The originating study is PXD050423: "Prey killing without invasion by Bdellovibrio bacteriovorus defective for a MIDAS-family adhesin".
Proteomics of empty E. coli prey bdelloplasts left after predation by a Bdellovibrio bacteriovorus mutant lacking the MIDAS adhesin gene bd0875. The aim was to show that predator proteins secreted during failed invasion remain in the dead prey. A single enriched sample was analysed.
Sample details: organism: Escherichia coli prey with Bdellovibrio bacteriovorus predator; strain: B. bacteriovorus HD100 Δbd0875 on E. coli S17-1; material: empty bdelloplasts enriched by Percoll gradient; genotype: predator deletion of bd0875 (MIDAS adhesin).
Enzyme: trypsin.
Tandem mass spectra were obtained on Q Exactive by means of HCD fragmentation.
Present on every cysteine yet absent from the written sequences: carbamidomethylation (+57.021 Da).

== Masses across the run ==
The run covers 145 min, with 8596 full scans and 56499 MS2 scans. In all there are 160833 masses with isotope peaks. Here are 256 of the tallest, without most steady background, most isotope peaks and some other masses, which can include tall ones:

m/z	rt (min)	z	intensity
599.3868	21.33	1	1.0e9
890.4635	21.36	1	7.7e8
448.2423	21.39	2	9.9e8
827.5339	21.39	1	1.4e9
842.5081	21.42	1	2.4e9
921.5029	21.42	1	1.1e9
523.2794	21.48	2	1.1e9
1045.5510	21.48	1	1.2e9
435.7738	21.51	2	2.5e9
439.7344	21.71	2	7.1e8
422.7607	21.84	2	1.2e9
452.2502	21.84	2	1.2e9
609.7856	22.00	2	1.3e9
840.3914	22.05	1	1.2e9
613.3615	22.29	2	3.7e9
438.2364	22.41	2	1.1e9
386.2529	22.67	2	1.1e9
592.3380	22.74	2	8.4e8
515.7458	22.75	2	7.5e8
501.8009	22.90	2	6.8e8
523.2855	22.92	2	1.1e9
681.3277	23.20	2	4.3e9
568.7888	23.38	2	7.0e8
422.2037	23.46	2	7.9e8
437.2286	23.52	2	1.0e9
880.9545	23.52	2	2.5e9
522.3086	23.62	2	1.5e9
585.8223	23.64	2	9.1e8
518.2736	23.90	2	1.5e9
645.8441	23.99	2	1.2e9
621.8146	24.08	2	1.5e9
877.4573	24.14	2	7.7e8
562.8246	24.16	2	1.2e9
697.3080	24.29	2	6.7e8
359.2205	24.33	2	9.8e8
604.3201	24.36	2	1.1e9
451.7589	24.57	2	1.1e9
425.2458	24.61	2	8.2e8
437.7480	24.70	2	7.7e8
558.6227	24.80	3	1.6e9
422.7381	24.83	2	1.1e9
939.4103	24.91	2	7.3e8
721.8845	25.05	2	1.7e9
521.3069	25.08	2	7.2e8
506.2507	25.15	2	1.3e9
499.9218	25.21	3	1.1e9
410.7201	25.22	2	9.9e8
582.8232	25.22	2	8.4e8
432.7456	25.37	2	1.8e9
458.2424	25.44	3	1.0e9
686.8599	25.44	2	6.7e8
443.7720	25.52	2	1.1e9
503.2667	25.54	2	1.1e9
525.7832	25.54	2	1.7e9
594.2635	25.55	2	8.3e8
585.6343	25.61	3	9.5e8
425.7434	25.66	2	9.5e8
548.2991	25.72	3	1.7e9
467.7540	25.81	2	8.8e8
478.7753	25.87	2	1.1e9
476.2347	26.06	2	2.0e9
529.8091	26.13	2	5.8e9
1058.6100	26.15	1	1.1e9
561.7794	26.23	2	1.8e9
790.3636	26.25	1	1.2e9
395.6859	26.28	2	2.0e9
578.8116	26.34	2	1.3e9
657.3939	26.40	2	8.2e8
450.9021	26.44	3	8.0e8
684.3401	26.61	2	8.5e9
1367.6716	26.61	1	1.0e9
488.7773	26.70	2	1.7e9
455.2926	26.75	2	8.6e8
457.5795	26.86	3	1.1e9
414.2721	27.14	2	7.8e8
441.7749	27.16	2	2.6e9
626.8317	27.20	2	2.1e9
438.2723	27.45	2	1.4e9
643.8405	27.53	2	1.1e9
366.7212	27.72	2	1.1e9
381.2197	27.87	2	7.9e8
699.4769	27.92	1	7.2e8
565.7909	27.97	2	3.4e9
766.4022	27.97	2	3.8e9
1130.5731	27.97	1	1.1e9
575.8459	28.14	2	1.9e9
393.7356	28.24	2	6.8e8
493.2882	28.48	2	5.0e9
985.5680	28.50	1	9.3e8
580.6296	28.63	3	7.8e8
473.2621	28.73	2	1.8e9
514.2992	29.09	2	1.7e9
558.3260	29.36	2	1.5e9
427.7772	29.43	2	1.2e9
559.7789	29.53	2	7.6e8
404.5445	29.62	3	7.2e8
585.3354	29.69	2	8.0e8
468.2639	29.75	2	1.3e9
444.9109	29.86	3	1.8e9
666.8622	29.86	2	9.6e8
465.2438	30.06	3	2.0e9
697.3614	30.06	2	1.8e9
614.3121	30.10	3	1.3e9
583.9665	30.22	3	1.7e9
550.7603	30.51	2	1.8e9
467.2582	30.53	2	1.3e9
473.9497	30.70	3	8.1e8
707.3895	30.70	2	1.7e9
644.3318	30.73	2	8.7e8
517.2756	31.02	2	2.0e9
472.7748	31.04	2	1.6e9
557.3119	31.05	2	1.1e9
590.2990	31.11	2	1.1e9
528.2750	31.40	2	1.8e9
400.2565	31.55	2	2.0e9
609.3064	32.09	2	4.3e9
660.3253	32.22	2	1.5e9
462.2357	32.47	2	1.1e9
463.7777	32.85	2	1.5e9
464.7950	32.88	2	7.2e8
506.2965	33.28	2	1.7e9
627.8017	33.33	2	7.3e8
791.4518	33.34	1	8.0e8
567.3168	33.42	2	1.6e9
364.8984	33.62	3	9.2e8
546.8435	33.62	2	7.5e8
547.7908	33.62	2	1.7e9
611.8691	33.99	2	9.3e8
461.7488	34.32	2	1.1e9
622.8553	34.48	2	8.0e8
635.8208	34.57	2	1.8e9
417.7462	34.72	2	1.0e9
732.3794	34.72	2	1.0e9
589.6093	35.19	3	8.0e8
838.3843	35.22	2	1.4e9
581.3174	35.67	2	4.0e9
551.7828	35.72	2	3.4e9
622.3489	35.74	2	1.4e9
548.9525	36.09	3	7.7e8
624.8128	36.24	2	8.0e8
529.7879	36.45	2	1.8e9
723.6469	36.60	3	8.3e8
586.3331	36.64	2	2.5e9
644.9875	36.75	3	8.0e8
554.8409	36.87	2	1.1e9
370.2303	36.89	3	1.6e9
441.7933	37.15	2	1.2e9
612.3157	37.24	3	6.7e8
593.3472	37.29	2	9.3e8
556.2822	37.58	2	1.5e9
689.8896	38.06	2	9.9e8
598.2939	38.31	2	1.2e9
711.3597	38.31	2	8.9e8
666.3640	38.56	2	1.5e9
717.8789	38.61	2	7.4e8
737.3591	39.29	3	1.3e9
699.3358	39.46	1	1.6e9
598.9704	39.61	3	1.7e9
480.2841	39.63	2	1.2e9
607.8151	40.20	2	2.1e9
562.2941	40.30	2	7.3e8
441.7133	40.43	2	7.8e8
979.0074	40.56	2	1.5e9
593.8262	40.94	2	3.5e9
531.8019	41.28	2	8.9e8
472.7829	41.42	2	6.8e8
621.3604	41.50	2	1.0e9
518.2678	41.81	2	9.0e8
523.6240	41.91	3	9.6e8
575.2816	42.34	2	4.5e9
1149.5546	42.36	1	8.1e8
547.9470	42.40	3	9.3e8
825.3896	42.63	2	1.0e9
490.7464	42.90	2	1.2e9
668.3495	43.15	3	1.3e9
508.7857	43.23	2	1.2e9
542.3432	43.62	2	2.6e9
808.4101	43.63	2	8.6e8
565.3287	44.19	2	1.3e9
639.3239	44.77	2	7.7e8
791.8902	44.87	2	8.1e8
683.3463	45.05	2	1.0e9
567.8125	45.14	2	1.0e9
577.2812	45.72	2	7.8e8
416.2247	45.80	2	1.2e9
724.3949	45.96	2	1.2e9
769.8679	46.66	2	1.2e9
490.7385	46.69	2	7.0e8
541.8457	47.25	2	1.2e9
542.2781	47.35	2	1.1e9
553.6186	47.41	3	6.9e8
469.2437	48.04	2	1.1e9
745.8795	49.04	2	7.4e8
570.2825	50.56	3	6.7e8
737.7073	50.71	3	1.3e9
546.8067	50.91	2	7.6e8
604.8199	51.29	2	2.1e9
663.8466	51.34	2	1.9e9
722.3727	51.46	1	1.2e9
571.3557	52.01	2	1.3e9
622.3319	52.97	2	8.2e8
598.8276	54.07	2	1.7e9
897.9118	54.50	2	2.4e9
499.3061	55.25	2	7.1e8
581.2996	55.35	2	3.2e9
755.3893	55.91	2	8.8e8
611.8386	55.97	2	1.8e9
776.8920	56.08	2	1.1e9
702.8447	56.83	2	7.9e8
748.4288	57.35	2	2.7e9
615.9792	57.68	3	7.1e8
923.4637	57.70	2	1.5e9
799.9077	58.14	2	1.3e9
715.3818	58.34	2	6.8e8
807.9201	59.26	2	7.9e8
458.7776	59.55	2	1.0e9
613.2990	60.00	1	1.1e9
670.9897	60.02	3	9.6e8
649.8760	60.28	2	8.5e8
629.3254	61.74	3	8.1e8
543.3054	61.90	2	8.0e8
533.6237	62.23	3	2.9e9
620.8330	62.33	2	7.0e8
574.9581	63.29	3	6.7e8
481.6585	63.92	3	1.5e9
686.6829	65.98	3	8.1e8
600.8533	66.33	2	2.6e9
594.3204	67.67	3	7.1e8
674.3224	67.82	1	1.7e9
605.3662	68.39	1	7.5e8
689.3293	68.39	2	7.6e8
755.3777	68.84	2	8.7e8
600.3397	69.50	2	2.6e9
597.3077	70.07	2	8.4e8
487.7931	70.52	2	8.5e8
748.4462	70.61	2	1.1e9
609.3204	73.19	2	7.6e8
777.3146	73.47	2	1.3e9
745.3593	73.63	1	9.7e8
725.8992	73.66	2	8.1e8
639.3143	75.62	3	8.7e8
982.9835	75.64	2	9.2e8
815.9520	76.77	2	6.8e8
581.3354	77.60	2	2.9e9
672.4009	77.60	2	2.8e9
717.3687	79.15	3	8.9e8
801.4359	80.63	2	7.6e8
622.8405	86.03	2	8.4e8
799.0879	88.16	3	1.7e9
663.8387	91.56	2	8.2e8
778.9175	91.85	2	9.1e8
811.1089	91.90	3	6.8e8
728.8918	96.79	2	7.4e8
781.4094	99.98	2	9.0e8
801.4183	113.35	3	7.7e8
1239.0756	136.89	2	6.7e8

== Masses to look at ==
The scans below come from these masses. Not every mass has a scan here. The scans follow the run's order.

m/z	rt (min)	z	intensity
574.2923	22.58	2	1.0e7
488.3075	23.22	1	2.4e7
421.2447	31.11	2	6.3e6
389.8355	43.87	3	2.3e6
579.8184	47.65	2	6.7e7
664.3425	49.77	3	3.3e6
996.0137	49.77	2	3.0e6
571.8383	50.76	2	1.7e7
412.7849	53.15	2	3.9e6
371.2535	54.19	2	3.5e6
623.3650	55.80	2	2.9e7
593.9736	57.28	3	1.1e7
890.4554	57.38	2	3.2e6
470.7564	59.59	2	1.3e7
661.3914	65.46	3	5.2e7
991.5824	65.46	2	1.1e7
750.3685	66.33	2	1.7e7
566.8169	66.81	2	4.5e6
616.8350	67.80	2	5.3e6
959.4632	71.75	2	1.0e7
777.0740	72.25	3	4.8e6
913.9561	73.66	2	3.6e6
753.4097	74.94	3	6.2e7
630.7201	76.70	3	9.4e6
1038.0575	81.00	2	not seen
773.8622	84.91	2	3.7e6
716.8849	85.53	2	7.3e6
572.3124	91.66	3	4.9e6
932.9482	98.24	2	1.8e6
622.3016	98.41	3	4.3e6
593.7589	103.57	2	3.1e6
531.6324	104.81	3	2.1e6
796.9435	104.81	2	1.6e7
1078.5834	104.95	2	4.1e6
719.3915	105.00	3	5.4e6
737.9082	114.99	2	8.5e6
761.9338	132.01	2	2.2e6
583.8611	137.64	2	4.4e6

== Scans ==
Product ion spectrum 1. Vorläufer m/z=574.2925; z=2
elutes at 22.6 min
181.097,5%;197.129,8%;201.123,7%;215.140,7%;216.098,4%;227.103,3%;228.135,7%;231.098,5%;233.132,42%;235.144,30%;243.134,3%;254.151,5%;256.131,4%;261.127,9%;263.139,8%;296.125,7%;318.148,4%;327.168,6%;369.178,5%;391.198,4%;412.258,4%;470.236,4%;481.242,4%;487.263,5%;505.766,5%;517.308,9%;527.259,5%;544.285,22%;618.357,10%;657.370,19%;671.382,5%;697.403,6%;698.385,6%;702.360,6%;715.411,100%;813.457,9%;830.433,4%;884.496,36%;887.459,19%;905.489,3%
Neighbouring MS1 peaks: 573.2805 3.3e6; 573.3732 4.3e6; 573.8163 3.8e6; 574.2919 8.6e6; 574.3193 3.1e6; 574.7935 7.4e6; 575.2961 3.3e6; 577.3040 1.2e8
Leading candidate: M(+15.99)IGDPTGALTR
Estimated probability: 0.99
Fragment annotation: b2-64 197.13, internal LT 215.14, a2 233.13, b3-64 254.15, internal PTG 256.13, b2 261.13, b3 318.15, internal PTGA 327.17, b4-64 369.18, y5 517.31, y6 618.36, y7-18 697.40, y7-17 698.39, y7 715.41, y8 830.43, y9 887.46

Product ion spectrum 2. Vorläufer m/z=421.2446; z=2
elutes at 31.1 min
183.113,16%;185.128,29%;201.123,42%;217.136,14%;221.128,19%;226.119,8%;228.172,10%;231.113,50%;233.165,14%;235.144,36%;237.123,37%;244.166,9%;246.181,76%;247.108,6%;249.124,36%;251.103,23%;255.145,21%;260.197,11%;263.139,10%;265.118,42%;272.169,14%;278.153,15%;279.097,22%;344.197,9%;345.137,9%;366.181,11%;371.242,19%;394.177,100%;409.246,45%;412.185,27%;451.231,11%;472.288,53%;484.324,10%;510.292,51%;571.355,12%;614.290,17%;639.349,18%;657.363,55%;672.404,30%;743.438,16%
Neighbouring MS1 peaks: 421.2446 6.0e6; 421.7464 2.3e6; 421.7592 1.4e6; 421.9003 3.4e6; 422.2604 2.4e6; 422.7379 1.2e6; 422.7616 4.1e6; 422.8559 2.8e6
Leading candidate: ALFTYVK
Estimated probability: 0.98
Fragment annotation: b2 185.13, y2-18 228.17, y2 246.18, internal FTY-18 394.18, y3 409.25, internal FTY 412.19, y4 510.29, y5-18 639.35, y5 657.36

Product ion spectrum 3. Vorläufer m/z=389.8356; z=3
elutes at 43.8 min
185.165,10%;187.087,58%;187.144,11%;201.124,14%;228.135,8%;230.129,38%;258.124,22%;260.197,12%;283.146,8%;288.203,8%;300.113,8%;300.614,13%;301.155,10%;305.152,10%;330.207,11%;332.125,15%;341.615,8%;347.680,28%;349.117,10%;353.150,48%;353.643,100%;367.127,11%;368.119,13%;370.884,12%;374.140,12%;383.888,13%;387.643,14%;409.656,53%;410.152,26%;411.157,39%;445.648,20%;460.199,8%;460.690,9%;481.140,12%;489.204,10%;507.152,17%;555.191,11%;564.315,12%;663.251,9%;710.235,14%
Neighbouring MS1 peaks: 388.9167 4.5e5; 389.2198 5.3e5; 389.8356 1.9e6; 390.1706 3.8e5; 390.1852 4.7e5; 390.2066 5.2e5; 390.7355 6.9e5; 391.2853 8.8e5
Leading candidate: no reliable match

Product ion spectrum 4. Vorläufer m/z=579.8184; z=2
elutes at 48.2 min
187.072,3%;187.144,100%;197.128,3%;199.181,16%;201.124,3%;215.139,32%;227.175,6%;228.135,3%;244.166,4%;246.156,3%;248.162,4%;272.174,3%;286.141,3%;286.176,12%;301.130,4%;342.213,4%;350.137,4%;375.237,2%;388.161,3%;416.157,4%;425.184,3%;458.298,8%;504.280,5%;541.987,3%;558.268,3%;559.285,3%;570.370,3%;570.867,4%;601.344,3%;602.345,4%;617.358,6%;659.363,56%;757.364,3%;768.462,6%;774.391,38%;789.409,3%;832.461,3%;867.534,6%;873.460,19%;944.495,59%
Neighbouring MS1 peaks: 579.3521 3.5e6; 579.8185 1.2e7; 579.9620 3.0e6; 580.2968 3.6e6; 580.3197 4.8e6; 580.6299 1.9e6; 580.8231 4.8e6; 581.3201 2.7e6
Leading candidate: TIAVDGGWLAR
Estimated probability: 0.75
Runners-up: TLAVDGGWLAR - 0.25
The sequence fits with Ile and with Leu.
Fragment annotation for the leading candidate: a2 187.14, b2-18 197.13, b2 215.14, y2 246.16, internal AVD 286.14, b3 286.18, internal GGW 301.13, y3-17 342.21, internal DGGW 416.16, y5 602.35, y6 659.36, y7-17 757.36, y7 774.39, y8 873.46, y9 944.50

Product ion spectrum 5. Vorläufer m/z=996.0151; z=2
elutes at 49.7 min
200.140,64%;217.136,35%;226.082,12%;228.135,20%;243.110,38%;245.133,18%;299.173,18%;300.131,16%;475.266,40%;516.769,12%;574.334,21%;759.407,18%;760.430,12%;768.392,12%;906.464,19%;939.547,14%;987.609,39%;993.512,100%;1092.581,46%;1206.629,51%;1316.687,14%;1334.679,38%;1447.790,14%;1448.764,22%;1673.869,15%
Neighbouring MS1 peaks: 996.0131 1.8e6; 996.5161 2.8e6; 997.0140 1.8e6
Leading candidate: MLNQGLQNVSFGQVNSVR
Estimated probability: 0.99
Fragment annotation: internal LN-28 200.14, a2 217.14, internal LN 228.14, internal NQ 243.11, b2 245.13, internal QGL 299.17, internal NQG 300.13, y4 475.27, y5 574.33, y7 759.41, y8 906.46, y9 993.51, y10 1092.58, y11 1206.63, y12-18 1316.69, y12 1334.68, y13 1447.79

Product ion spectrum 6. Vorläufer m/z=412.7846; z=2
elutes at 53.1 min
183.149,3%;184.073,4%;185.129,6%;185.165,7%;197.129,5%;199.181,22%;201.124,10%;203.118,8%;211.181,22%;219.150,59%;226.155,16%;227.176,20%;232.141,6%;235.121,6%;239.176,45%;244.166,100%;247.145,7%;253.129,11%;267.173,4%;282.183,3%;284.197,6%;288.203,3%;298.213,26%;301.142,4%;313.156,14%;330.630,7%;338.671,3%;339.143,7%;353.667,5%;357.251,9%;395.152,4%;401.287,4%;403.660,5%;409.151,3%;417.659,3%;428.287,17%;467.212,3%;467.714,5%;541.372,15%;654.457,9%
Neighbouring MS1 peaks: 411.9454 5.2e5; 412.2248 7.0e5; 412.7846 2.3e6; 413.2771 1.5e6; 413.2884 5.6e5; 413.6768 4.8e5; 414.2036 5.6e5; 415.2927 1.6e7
Leading candidate: GLLIALPK
Estimated probability: 0.99
Fragment annotation: y2-18 226.16, y2 244.17, internal ALP 282.18, b3 284.20, internal LIA 298.21, y3 357.25, y4 428.29, y5 541.37, y6 654.46

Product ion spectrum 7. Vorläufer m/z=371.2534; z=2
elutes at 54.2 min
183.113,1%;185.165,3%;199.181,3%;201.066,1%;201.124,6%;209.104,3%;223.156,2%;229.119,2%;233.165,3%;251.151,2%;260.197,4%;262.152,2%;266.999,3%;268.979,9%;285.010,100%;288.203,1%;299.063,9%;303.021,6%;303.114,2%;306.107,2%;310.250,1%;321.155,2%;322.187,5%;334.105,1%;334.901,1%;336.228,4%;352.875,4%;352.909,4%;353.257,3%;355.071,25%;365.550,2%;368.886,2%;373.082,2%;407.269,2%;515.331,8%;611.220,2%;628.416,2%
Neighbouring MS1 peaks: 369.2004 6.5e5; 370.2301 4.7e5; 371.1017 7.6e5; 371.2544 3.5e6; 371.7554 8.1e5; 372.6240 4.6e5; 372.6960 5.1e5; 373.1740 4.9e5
Leading candidate: LLGLGLR
Estimated probability: 0.55
Runners-up: something else - 0.45
Fragment annotation: a2 199.18, y2 288.20, y5 515.33, y6 628.42

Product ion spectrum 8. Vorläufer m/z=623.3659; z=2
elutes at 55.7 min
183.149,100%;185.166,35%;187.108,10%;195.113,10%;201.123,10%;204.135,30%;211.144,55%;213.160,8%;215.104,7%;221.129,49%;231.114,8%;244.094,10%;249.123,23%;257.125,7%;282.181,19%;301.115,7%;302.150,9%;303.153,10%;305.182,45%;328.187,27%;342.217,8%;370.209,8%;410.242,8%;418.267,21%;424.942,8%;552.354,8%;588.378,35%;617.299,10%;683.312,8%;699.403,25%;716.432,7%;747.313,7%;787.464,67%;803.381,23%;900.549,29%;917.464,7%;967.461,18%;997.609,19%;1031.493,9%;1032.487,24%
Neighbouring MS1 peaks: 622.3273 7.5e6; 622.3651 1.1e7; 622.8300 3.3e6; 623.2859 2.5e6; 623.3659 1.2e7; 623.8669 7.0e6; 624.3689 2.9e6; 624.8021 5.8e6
Leading candidate: FTPLAQGLLTGK
Estimated probability: 0.99
Fragment annotation: internal PL-28 183.15, y2-17 187.11, y2 204.14, internal PL 211.14, a2 221.13, b2-18 231.11, b2 249.12, internal AQG 257.13, internal PLA 282.18, y3 305.18, internal LAQG 370.21, internal PLAQ 410.24, y4 418.27, y6 588.38, y7-17 699.40, y7 716.43, y8 787.46, y9 900.55, y10 997.61

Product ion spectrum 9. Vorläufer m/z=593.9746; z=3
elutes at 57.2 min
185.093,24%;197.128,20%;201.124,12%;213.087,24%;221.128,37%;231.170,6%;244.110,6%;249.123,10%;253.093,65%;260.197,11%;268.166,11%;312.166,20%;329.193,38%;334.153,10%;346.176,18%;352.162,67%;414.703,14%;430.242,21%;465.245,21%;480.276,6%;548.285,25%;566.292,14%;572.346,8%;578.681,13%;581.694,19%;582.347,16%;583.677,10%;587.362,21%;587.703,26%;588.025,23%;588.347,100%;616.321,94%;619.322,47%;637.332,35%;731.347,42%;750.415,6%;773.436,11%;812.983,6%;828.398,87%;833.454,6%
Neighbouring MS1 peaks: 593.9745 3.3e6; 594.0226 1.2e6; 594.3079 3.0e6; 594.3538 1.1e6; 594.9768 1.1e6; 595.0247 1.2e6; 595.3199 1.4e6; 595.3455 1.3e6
Leading candidate: DHVLTALTTPDWTPGR
Estimated probability: 0.99
Fragment annotation: internal PD-28 185.09, internal PD 213.09, b2 253.09, y3-17 312.17, y3 329.19, b3-18 334.15, b3 352.16, y7(2+) 414.70, y4 430.24, b4 465.25, b5-18 548.29, b5 566.29, y5 616.32, b6-18 619.32, b6 637.33, y6 731.35, b7 750.42, y7 828.40, b8-18 833.45

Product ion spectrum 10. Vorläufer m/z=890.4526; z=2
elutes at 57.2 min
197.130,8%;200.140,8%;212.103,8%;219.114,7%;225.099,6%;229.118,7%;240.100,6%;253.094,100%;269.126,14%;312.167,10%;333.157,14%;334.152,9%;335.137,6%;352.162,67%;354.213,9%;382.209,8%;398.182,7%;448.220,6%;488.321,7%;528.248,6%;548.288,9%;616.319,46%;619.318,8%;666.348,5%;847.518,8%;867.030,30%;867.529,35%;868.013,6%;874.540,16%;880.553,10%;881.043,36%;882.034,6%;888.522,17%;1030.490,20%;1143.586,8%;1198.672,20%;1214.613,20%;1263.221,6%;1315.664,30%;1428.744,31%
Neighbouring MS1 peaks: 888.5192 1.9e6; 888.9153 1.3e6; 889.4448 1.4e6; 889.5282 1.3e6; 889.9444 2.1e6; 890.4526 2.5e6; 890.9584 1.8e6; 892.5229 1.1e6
Same neutral mass as scan 9, in a different charge state and at about the same time. The peaks in common include that scan's b2, b3 and y5.
Leading candidate: DHVLTALTTPDWTPGR
Estimated probability: 0.90
Fragment annotation: a2 225.10, b2 253.09, y3-17 312.17, b3-18 334.15, b3 352.16, b5-18 548.29, y5 616.32, b6-18 619.32, y9 1030.49, y10 1143.59, y11 1214.61, y12 1315.66, y13 1428.74

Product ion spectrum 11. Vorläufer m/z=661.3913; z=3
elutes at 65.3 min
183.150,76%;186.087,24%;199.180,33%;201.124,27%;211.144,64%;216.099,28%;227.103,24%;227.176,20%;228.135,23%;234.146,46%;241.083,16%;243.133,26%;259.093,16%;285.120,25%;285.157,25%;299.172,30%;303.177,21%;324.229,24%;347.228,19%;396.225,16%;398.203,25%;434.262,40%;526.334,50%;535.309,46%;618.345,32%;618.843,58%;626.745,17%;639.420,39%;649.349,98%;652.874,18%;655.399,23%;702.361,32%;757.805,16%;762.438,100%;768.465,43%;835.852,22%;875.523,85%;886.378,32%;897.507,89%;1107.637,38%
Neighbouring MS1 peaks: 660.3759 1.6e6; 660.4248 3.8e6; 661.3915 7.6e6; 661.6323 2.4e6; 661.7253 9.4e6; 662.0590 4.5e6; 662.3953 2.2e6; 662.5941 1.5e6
Leading candidate: KVGQILEEPLLINTSLSK
Estimated probability: 0.99
Fragment annotation: internal GQ 186.09, internal IL-28 199.18, internal SL 201.12, b2-17 211.14, internal NT 216.10, internal EP 227.10, internal IL 227.18, internal IN 228.14, y2 234.15, internal EE-18 241.08, internal LE 243.13, internal EE 259.09, internal VGQ 285.16, internal GQI 299.17, internal PLL 324.23, y3 347.23, b4-17 396.23, y4 434.26, b5 526.33, y5 535.31, b6 639.42, y6 649.35, y7 762.44, b7 768.47, y8 875.52, b8 897.51, b10 1107.64

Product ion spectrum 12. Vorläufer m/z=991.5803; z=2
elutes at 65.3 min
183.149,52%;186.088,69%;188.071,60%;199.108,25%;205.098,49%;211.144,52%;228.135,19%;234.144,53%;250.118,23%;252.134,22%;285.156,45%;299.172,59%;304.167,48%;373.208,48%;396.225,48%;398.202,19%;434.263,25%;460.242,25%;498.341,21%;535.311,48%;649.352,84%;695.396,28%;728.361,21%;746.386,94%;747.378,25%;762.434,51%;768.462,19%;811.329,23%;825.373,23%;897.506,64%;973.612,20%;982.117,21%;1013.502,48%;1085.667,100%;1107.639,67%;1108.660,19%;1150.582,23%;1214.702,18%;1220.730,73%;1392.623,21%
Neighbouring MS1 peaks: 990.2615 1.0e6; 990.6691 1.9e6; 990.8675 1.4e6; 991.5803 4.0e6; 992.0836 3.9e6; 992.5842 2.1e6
Same neutral mass as scan 11, in a different charge state and at about the same time. The peaks in common include scan 11's b7, b8, b10, y2, y4, y5, y6 and y7.
Leading candidate: KVGQILEEPLLINTSLSK
Estimated probability: 0.90
Fragment annotation: internal GQ 186.09, b2-17 211.14, internal IN 228.14, y2 234.14, internal VGQ 285.16, internal GQI 299.17, b4-17 396.23, y4 434.26, y5 535.31, y6 649.35, y7 762.43, b7 768.46, b8 897.51, y10 1085.67, b10 1107.64, y11 1214.70, b11 1220.73

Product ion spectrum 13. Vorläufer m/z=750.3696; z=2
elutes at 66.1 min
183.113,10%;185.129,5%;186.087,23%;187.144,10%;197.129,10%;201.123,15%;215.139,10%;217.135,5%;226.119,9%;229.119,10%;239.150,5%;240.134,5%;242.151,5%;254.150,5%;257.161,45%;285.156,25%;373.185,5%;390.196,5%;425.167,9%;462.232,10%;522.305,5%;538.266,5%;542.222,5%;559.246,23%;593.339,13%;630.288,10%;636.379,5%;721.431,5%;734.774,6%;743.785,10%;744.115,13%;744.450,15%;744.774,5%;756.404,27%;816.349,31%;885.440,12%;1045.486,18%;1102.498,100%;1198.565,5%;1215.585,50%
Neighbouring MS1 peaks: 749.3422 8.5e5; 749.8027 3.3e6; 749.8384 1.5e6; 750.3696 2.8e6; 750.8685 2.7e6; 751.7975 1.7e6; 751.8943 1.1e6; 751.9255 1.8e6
Leading candidate: GAGVIGCEYASIFR
Estimated probability: 0.99
Fragment annotation: internal SI-18 183.11, b3 186.09, internal SI 201.12, a4 257.16, b4 285.16, y4 522.31, y5 593.34, y6 756.40, y7 885.44, y8 1045.49, y9 1102.50, y10-17 1198.57, y10 1215.59

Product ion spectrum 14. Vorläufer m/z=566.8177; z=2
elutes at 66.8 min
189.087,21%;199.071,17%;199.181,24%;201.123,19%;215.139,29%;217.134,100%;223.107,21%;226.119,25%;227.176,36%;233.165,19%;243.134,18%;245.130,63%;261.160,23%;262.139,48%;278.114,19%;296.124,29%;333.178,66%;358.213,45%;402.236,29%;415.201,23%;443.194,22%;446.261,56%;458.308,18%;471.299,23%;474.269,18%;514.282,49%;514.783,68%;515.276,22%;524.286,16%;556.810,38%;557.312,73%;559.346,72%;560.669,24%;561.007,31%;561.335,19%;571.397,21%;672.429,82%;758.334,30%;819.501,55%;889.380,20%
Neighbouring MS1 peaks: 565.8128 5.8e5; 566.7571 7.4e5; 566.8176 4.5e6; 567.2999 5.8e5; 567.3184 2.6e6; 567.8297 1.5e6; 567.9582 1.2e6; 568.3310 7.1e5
Leading candidate: ESPFILLADK
Estimated probability: 0.99
Fragment annotation: a2 189.09, b2-18 199.07, y2 262.14, b3-18 296.12, y3 333.18, internal PFI 358.21, b4-18 443.19, y4 446.26, internal PFIL 471.30, y5 559.35, y6 672.43, y7 819.50

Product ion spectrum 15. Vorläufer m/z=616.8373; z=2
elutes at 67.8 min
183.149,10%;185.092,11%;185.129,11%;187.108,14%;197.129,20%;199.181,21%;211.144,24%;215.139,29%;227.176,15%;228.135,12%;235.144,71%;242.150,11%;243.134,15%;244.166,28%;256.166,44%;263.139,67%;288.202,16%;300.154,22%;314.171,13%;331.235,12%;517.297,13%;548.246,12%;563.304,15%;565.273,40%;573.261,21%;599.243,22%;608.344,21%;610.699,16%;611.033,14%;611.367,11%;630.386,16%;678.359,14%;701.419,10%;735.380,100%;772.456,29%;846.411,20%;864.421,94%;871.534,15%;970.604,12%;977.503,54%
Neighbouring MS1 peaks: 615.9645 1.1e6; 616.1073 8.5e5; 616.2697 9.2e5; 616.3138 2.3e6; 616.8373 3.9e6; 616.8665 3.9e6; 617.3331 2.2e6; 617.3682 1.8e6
Leading candidate: AALLEGLGFGER
Estimated probability: 0.90
Fragment annotation: internal GLG 228.14, b3 256.17, internal LEG 300.15, y5-17 548.25, y5 565.27, y6 678.36, y7 735.38, y8-18 846.41, y8 864.42, y9 977.50

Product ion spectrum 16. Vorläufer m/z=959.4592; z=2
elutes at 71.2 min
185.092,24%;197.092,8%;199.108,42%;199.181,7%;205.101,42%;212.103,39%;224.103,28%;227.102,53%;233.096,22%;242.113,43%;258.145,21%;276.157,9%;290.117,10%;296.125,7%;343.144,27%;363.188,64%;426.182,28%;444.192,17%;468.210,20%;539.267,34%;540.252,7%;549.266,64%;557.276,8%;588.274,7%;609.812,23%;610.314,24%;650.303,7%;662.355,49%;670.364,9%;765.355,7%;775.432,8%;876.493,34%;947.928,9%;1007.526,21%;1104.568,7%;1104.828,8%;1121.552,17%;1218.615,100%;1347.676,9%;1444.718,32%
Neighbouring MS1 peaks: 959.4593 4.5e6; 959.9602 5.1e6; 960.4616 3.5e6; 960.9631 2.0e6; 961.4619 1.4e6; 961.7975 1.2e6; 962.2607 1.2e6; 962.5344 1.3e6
Leading candidate: TMGPSPEPNMTILWSEK
Estimated probability: 0.99
Fragment annotation: internal PS 185.09, internal PE-28 199.11, a2 205.10, internal PN 212.10, internal GPS-18 224.10, internal PE 227.10, b2 233.10, internal GPS 242.11, y2-18 258.15, y2 276.16, b3 290.12, internal PNM 343.14, y3 363.19, internal PNMT 444.19, y4 549.27, internal PNMTI 557.28, y10(2+) 609.81, y10(2+)+i 610.31, y5 662.36, internal PNMTIL 670.36, y6 775.43, y7 876.49, y8 1007.53, y9 1121.55, y10 1218.62, y11 1347.68, y12 1444.72

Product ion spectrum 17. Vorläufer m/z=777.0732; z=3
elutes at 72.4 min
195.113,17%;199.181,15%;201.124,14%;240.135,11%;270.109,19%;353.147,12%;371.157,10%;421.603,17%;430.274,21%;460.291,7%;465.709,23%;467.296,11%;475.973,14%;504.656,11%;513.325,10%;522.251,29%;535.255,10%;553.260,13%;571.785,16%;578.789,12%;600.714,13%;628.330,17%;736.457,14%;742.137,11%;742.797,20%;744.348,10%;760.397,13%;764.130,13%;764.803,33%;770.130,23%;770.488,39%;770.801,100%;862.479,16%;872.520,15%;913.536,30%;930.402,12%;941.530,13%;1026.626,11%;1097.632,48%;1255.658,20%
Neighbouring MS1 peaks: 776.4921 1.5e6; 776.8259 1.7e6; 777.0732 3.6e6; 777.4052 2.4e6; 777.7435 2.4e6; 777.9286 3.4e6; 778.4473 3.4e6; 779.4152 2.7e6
Leading candidate: CRKPSDADILVPGDTISLIGTT
Estimated probability: 0.60
Runners-up: something else - 0.40
Fragment annotation: b8(2+) 465.71, b9(2+) 522.25, b10(2+) 578.79, b11(2+) 628.33, b6 744.35, b8 930.40, b11 1255.66

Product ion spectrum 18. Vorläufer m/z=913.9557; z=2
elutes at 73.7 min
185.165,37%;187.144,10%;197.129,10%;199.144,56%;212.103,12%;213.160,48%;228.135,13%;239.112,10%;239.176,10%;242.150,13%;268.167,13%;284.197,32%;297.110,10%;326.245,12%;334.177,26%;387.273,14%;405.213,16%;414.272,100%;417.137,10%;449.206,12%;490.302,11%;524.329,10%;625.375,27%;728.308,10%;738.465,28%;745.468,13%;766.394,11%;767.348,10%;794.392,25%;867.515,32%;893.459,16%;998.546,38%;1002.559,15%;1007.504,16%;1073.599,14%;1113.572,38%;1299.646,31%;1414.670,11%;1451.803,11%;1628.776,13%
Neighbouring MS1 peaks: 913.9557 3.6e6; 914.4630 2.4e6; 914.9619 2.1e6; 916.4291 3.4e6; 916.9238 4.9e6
Leading candidate: VVVDDWDMEITHVIR
Estimated probability: 0.99
Fragment annotation: b2 199.14, y3 387.27, internal DDW 417.14, y4 524.33, y5 625.38, y6 738.47, y7 867.52, y8 998.55, y9 1113.57, y10 1299.65, y11 1414.67, y13 1628.78

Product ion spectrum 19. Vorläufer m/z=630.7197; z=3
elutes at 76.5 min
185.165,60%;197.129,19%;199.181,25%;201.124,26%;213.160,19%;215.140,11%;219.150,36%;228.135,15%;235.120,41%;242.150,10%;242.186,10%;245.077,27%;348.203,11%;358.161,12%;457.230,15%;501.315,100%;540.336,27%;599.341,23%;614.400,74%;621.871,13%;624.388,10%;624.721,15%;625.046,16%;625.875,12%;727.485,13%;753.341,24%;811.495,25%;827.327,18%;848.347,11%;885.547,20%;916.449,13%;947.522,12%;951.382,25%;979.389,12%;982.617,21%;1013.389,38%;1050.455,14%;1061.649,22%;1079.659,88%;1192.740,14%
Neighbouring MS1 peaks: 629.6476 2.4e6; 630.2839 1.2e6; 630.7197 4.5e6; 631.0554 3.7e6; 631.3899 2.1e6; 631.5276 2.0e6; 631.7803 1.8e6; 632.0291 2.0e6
Leading candidate: VIDEIKLPPGTIIGAVVR
Estimated probability: 0.99
Fragment annotation: a2 185.17, internal TI-18 197.13, b2 213.16, internal TI 215.14, internal GAV 228.14, internal IGA 242.15, internal IK 242.19, internal DE 245.08, internal IDE 358.16, b4 457.23, y5 501.32, y11(2+) 540.34, y6 614.40, parent-18(3+) 624.72, parent-17(3+) 625.05, y7 727.49, b7 811.50, y9 885.55, y10 982.62, y11-18 1061.65, y11 1079.66, y12 1192.74

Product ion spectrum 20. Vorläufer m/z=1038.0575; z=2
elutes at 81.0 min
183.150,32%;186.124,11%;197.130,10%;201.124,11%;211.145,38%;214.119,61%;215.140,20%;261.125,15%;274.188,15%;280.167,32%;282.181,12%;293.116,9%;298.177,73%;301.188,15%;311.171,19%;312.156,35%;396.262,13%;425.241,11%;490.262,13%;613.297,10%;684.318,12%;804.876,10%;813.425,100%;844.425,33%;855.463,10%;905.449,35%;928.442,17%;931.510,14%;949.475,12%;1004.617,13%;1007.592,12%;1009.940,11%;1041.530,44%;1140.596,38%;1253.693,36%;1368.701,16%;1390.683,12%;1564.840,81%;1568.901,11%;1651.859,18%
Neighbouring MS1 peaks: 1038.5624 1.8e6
Leading candidate: VNPLSPVDLVIDHSVTVDR
Estimated probability: 0.99
Fragment annotation: internal PL-28 183.15, a2 186.12, internal PV 197.13, internal LS 201.12, internal PL 211.15, b2 214.12, internal PLS-18 280.17, internal PLS 298.18, b3 311.17, internal PVD 312.16, internal PVDL 425.24, y4 490.26, y7 813.43, y8 928.44, y17(2+) 931.51, y9 1041.53, y10 1140.60, y11 1253.69, y12 1368.70, y14 1564.84, y15 1651.86

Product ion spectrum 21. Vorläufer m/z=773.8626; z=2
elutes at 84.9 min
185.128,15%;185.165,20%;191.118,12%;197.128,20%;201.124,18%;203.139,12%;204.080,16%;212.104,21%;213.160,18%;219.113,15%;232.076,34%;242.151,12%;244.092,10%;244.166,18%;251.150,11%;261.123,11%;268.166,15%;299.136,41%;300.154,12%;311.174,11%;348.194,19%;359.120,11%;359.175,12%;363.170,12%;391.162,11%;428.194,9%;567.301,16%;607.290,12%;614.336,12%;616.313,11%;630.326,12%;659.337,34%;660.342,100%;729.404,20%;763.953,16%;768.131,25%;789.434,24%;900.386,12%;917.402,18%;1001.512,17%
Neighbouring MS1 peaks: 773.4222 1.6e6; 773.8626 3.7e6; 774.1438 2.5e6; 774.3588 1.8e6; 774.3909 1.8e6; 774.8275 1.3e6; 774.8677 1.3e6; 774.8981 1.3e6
Leading candidate: FAGDDLPSNPVACAL
Estimated probability: 0.85
Runners-up: something else - 0.15
Fragment annotation: y2-18 185.13, a2 191.12, y2 203.14, b2 219.11, y3 363.17, b4 391.16, y6 630.33, b9 917.40

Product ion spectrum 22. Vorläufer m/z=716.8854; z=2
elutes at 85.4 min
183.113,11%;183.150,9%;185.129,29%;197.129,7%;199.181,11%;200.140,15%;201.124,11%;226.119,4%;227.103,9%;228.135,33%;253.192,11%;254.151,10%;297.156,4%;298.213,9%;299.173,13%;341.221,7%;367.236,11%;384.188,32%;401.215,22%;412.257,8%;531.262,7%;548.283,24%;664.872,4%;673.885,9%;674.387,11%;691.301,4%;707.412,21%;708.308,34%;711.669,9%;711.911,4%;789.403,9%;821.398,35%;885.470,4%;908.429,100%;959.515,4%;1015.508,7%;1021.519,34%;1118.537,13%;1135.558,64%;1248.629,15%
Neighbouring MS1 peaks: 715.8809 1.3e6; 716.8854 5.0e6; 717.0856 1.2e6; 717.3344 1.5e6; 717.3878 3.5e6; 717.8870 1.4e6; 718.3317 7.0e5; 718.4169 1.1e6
Leading candidate: ALINLSLCFPER
Estimated probability: 0.99
Fragment annotation: internal LS-18 183.11, b2 185.13, internal IN-28 200.14, internal LS 201.12, internal PE 227.10, internal IN 228.14, b3 298.21, internal LIN 341.22, y3-17 384.19, y3 401.22, b4 412.26, y4-17 531.26, y4 548.28, y5 708.31, y6 821.40, y7 908.43, y8 1021.52, y9-17 1118.54, y9 1135.56, y10 1248.63

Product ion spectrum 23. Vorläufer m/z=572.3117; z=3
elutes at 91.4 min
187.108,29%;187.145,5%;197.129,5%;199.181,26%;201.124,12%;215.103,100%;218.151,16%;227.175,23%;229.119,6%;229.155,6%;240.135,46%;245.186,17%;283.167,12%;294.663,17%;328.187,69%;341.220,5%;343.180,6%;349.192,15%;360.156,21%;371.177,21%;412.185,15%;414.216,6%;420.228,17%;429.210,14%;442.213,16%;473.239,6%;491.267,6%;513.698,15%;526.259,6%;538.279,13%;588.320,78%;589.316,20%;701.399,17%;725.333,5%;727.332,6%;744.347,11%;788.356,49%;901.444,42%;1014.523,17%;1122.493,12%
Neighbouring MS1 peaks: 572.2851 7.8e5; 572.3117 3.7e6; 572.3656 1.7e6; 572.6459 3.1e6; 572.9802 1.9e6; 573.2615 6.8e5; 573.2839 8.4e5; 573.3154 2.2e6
Leading candidate: KADNPFDLLLPAAMAK
Estimated probability: 0.50
Runners-up: KADNPFDLILPAAMAK - 0.50
The sequence fits with Ile and with Leu.
Fragment annotation for the leading candidate: internal LL-28 199.18, y2-17 201.12, y2 218.15, internal LL 227.18, internal DL 229.12, internal PAA 240.14, y6(2+) 294.66, y3 349.19, internal PFD 360.16, internal PAAM 371.18, b4-17 412.19, y4 420.23, b4 429.21, b8-18(2+) 442.21, internal PFDL 473.24, y5 491.27, b5 526.26, y6 588.32, y7 701.40, b7 788.36, b8 901.44, b9 1014.52

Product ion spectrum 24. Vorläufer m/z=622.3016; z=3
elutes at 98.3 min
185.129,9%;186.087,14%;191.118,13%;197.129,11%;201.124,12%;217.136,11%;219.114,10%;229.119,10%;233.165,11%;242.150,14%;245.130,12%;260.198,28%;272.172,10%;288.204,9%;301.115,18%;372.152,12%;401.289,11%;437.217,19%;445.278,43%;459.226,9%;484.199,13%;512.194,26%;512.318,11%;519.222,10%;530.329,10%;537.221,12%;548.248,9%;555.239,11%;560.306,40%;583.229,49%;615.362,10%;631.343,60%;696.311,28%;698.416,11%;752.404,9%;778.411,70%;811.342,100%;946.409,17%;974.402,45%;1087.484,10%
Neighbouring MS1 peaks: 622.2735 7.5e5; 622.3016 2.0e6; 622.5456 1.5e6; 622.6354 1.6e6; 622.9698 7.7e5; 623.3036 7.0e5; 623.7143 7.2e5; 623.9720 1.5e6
Leading candidate: DMQHALDYLFADGQLK
Estimated probability: 0.99
Fragment annotation: internal AL 185.13, internal GQ 186.09, internal FA-28 191.12, internal LD-28 201.12, internal FA 219.11, internal LD 229.12, internal QL 242.15, y2 260.20, internal DGQ 301.12, internal ADGQ 372.15, internal HALD 437.22, y4 445.28, a4 484.20, b4 512.19, a5 555.24, y5 560.31, b5 583.23, y6 631.34, b6 696.31, y7 778.41, b7 811.34, a8 946.41, b8 974.40, b9 1087.48

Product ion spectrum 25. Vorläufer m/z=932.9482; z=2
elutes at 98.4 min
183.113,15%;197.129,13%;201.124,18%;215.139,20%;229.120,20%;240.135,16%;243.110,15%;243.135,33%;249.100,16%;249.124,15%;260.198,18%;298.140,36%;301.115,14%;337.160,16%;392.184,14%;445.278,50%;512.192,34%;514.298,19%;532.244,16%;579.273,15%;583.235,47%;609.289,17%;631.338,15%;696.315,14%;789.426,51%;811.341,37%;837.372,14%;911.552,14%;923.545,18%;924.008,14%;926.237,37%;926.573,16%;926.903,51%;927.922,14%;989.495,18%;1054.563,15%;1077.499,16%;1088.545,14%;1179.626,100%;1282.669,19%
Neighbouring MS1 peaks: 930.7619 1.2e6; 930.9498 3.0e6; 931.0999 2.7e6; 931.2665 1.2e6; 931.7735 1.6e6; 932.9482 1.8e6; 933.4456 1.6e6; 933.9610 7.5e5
Same neutral mass as scan 24, at another charge and at about the same time. Recurring here: scan 24's b4, b5, b6, b7, y2, y4 and y6.
Leading candidate: DMQHALDYLFADGQLK
Estimated probability: 0.90
Fragment annotation: y2 260.20, internal DGQ 301.12, internal QHA 337.16, internal LDY 392.18, y4 445.28, b4 512.19, b5 583.24, y6 631.34, b6 696.32, b7 811.34, y9 1054.56, y11 1282.67

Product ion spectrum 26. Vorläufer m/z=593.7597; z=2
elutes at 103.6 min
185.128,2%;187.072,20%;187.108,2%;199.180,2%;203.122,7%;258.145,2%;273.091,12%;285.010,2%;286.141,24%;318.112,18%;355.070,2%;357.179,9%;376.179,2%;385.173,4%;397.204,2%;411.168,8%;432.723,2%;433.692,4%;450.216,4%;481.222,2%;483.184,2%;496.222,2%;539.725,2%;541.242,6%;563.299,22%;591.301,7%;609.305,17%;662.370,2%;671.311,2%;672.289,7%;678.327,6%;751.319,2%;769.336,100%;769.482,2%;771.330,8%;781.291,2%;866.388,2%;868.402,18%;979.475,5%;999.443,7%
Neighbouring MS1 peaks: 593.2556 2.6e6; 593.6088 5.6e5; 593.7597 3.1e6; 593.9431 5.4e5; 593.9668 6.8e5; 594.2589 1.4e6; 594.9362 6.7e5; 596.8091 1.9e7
Leading candidate: none found

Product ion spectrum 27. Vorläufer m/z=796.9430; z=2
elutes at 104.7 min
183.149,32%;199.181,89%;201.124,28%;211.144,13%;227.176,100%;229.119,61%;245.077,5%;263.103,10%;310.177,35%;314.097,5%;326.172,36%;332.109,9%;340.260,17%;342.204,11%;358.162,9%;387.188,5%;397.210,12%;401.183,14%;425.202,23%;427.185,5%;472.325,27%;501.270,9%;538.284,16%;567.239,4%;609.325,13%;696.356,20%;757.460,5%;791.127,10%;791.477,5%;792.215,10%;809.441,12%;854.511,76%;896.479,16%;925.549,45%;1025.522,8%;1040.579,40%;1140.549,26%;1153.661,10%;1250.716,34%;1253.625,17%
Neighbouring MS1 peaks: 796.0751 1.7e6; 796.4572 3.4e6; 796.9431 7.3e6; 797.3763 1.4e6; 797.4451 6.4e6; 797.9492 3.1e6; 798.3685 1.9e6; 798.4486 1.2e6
Leading candidate: LLLLDESLSALDYK
Estimated probability: 0.99
Fragment annotation: a2 199.18, internal SL 201.12, b2 227.18, internal LD 229.12, internal DE 245.08, y2 310.18, internal DES-18 314.10, internal DES 332.11, b3 340.26, internal LLD 342.20, internal LDE 358.16, internal SALD 387.19, y3 425.20, y4 538.28, y5 609.33, y6 696.36, y7 809.44, y8 896.48, y9 1025.52, y10 1140.55, y11 1253.63

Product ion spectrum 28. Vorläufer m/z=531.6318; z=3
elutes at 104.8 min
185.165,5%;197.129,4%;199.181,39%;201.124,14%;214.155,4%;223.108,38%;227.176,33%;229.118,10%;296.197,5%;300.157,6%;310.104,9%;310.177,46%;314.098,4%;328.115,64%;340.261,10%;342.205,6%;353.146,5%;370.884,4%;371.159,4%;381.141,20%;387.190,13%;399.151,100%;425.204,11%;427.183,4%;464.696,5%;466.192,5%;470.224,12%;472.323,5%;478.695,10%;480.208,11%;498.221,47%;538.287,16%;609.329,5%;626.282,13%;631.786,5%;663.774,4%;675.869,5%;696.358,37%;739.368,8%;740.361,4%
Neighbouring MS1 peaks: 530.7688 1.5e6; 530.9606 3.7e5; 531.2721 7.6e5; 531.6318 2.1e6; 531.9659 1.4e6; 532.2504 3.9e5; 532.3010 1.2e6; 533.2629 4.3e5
The same neutral mass as scan 27, in a different charge state and at about the same time. Shared peaks include scan 27's b2, b3, y2, y3, y4, y5 and y6.
Leading candidate: LLLLDESLSALDYK
Estimated probability: 0.99
Fragment annotation: a2 199.18, b2 227.18, internal ALD 300.16, y2 310.18, b3 340.26, internal LLD 342.21, internal SALD 387.19, y3 425.20, y4 538.29, y5 609.33, y6 696.36

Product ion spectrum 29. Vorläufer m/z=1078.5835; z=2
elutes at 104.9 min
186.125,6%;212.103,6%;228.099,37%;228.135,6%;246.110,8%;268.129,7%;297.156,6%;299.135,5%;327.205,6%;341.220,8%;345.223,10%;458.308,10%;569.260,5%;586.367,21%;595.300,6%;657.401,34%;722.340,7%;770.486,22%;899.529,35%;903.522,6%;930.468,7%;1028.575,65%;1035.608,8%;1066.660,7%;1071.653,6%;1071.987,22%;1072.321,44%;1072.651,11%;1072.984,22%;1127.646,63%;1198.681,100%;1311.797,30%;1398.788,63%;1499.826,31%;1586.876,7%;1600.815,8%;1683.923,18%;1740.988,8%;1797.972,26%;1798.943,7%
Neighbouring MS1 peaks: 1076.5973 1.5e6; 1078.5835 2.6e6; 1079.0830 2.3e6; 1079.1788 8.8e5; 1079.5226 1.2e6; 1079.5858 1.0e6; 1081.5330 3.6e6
Leading candidate: STGIGGPSTSIAVEELAQLGIR
Estimated probability: 0.99
Fragment annotation: internal GGP 212.10, b3-18 228.10, internal GIG 228.14, b3 246.11, internal GGPS 299.14, y3 345.22, y4 458.31, y5 586.37, y6 657.40, y7 770.49, y8 899.53, y9 1028.58, y10 1127.65, y11 1198.68, y13 1398.79, y14 1499.83, y15 1586.88, y16 1683.92, y18 1797.97

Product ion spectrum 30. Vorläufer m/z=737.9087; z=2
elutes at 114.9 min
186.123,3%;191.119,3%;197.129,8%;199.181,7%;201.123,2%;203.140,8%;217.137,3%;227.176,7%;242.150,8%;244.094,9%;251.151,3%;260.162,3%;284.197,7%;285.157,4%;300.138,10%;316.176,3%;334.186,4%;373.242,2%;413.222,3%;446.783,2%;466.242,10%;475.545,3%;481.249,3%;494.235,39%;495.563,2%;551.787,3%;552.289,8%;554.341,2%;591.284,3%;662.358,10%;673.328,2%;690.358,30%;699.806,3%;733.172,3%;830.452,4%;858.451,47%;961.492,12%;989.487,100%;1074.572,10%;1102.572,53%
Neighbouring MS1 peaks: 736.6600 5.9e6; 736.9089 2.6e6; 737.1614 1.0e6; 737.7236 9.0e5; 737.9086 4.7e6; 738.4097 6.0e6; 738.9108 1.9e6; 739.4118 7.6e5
Leading candidate: DQLHPVPAMLLGAL
Estimated probability: 0.70
Runners-up: DQLHPVPAMILGAL - 0.30
The sequence fits with Ile and with Leu.
Fragment annotation for the leading candidate: internal PV 197.13, internal LL-28 199.18, y2 203.14, internal LL 227.18, y3-18 242.15, b2 244.09, internal LH 251.15, y3 260.16, internal LLG 284.20, internal PAM 300.14, internal HPV 334.19, y4 373.24, internal PAML 413.22, a4 466.24, b4 494.24, b10(2+) 551.79, b5 591.28, a6 662.36, b6-17 673.33, b6 690.36, a8 830.45, b8 858.45, a9 961.49, b9 989.49, a10 1074.57, b10 1102.57

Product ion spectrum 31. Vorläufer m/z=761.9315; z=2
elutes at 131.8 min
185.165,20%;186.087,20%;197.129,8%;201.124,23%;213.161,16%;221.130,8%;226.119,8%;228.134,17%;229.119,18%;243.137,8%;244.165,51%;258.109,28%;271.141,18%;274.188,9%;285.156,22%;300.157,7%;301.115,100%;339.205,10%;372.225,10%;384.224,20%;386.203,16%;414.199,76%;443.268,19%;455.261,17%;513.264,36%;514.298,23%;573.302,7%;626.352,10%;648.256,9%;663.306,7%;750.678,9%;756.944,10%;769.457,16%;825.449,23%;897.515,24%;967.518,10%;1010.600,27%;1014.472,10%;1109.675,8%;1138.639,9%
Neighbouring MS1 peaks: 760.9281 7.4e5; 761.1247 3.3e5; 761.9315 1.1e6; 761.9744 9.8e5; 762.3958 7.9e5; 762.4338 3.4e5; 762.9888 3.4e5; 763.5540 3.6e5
Leading candidate: (+43.01)-AADIVLQAAIAAGAPK
Estimated probability: 0.90
Fragment annotation: internal IV-28 185.17, b2 186.09, internal DI-28 201.12, internal IV 213.16, internal GAP 226.12, internal DI 229.12, y2 244.17, internal QAA 271.14, internal ADI 300.16, b3 301.12, y4 372.23, internal LQAA 384.22, a4 386.20, b4 414.20, b5 513.26, y6 514.30, b6 626.35, y9 769.46, b8 825.45, y10 897.52, y11 1010.60, y12 1109.68

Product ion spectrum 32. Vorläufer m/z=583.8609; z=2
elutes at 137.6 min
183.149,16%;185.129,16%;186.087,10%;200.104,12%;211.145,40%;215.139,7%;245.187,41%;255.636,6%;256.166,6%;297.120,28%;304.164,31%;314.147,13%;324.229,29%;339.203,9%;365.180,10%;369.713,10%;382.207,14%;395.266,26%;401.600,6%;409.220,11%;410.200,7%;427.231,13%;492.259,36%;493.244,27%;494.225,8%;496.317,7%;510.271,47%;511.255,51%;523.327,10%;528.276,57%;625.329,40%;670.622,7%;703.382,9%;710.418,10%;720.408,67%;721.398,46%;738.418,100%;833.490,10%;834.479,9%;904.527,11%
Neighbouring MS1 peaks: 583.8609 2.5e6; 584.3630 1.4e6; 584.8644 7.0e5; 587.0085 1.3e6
Leading candidate: QANLTPLLAIL
Estimated probability: 0.99
Fragment annotation: internal PL-28 183.15, internal LA 185.13, internal AN 186.09, b2 200.10, internal PL 211.15, internal LT 215.14, y2 245.19, b3-17 297.12, b3 314.15, internal PLL 324.23, internal PLLA 395.27, b4-18 409.22, b4-17 410.20, b4 427.23, b5-18 510.27, b5-17 511.26, b5 528.28, b6 625.33, a7 710.42, b7-18 720.41, b7 738.42, b8-18 833.49, b8-17 834.48, b9-18 904.53

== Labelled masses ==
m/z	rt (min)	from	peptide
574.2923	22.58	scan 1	M(+15.99)IGDPTGALTR
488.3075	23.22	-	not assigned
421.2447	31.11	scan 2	ALFTYVK
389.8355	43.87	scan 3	not assigned
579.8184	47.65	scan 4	TIAVDGGWLAR (I or L uncertain)
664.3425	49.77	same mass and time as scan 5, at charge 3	MLNQGLQNVSFGQVNSVR
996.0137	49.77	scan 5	MLNQGLQNVSFGQVNSVR
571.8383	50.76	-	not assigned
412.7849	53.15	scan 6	GLLIALPK
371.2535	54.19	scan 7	LLGLGLR (uncertain)
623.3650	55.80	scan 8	FTPLAQGLLTGK
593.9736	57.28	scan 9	DHVLTALTTPDWTPGR
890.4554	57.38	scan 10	DHVLTALTTPDWTPGR
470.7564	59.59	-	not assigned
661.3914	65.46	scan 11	KVGQILEEPLLINTSLSK
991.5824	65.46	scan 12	KVGQILEEPLLINTSLSK
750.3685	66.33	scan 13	GAGVIGCEYASIFR
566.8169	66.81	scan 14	ESPFILLADK
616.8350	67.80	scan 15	AALLEGLGFGER
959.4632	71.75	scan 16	TMGPSPEPNMTILWSEK
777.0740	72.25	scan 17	CRKPSDADILVPGDTISLIGTT (uncertain)
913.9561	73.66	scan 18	VVVDDWDMEITHVIR
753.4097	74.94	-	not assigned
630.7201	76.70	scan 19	VIDEIKLPPGTIIGAVVR
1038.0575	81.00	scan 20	VNPLSPVDLVIDHSVTVDR
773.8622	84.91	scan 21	FAGDDLPSNPVACAL
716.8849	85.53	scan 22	ALINLSLCFPER
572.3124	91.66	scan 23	KADNPFDLLLPAAMAK (I or L uncertain)
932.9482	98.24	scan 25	DMQHALDYLFADGQLK
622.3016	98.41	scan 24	DMQHALDYLFADGQLK
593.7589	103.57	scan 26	not assigned
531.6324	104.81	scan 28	LLLLDESLSALDYK
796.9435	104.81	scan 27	LLLLDESLSALDYK
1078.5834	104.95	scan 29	STGIGGPSTSIAVEELAQLGIR
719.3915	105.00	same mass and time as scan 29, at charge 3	STGIGGPSTSIAVEELAQLGIR
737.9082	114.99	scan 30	DQLHPVPAMLLGAL (I or L uncertain)
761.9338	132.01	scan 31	(+43.01)-AADIVLQAAIAAGAPK
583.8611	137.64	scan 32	QANLTPLLAIL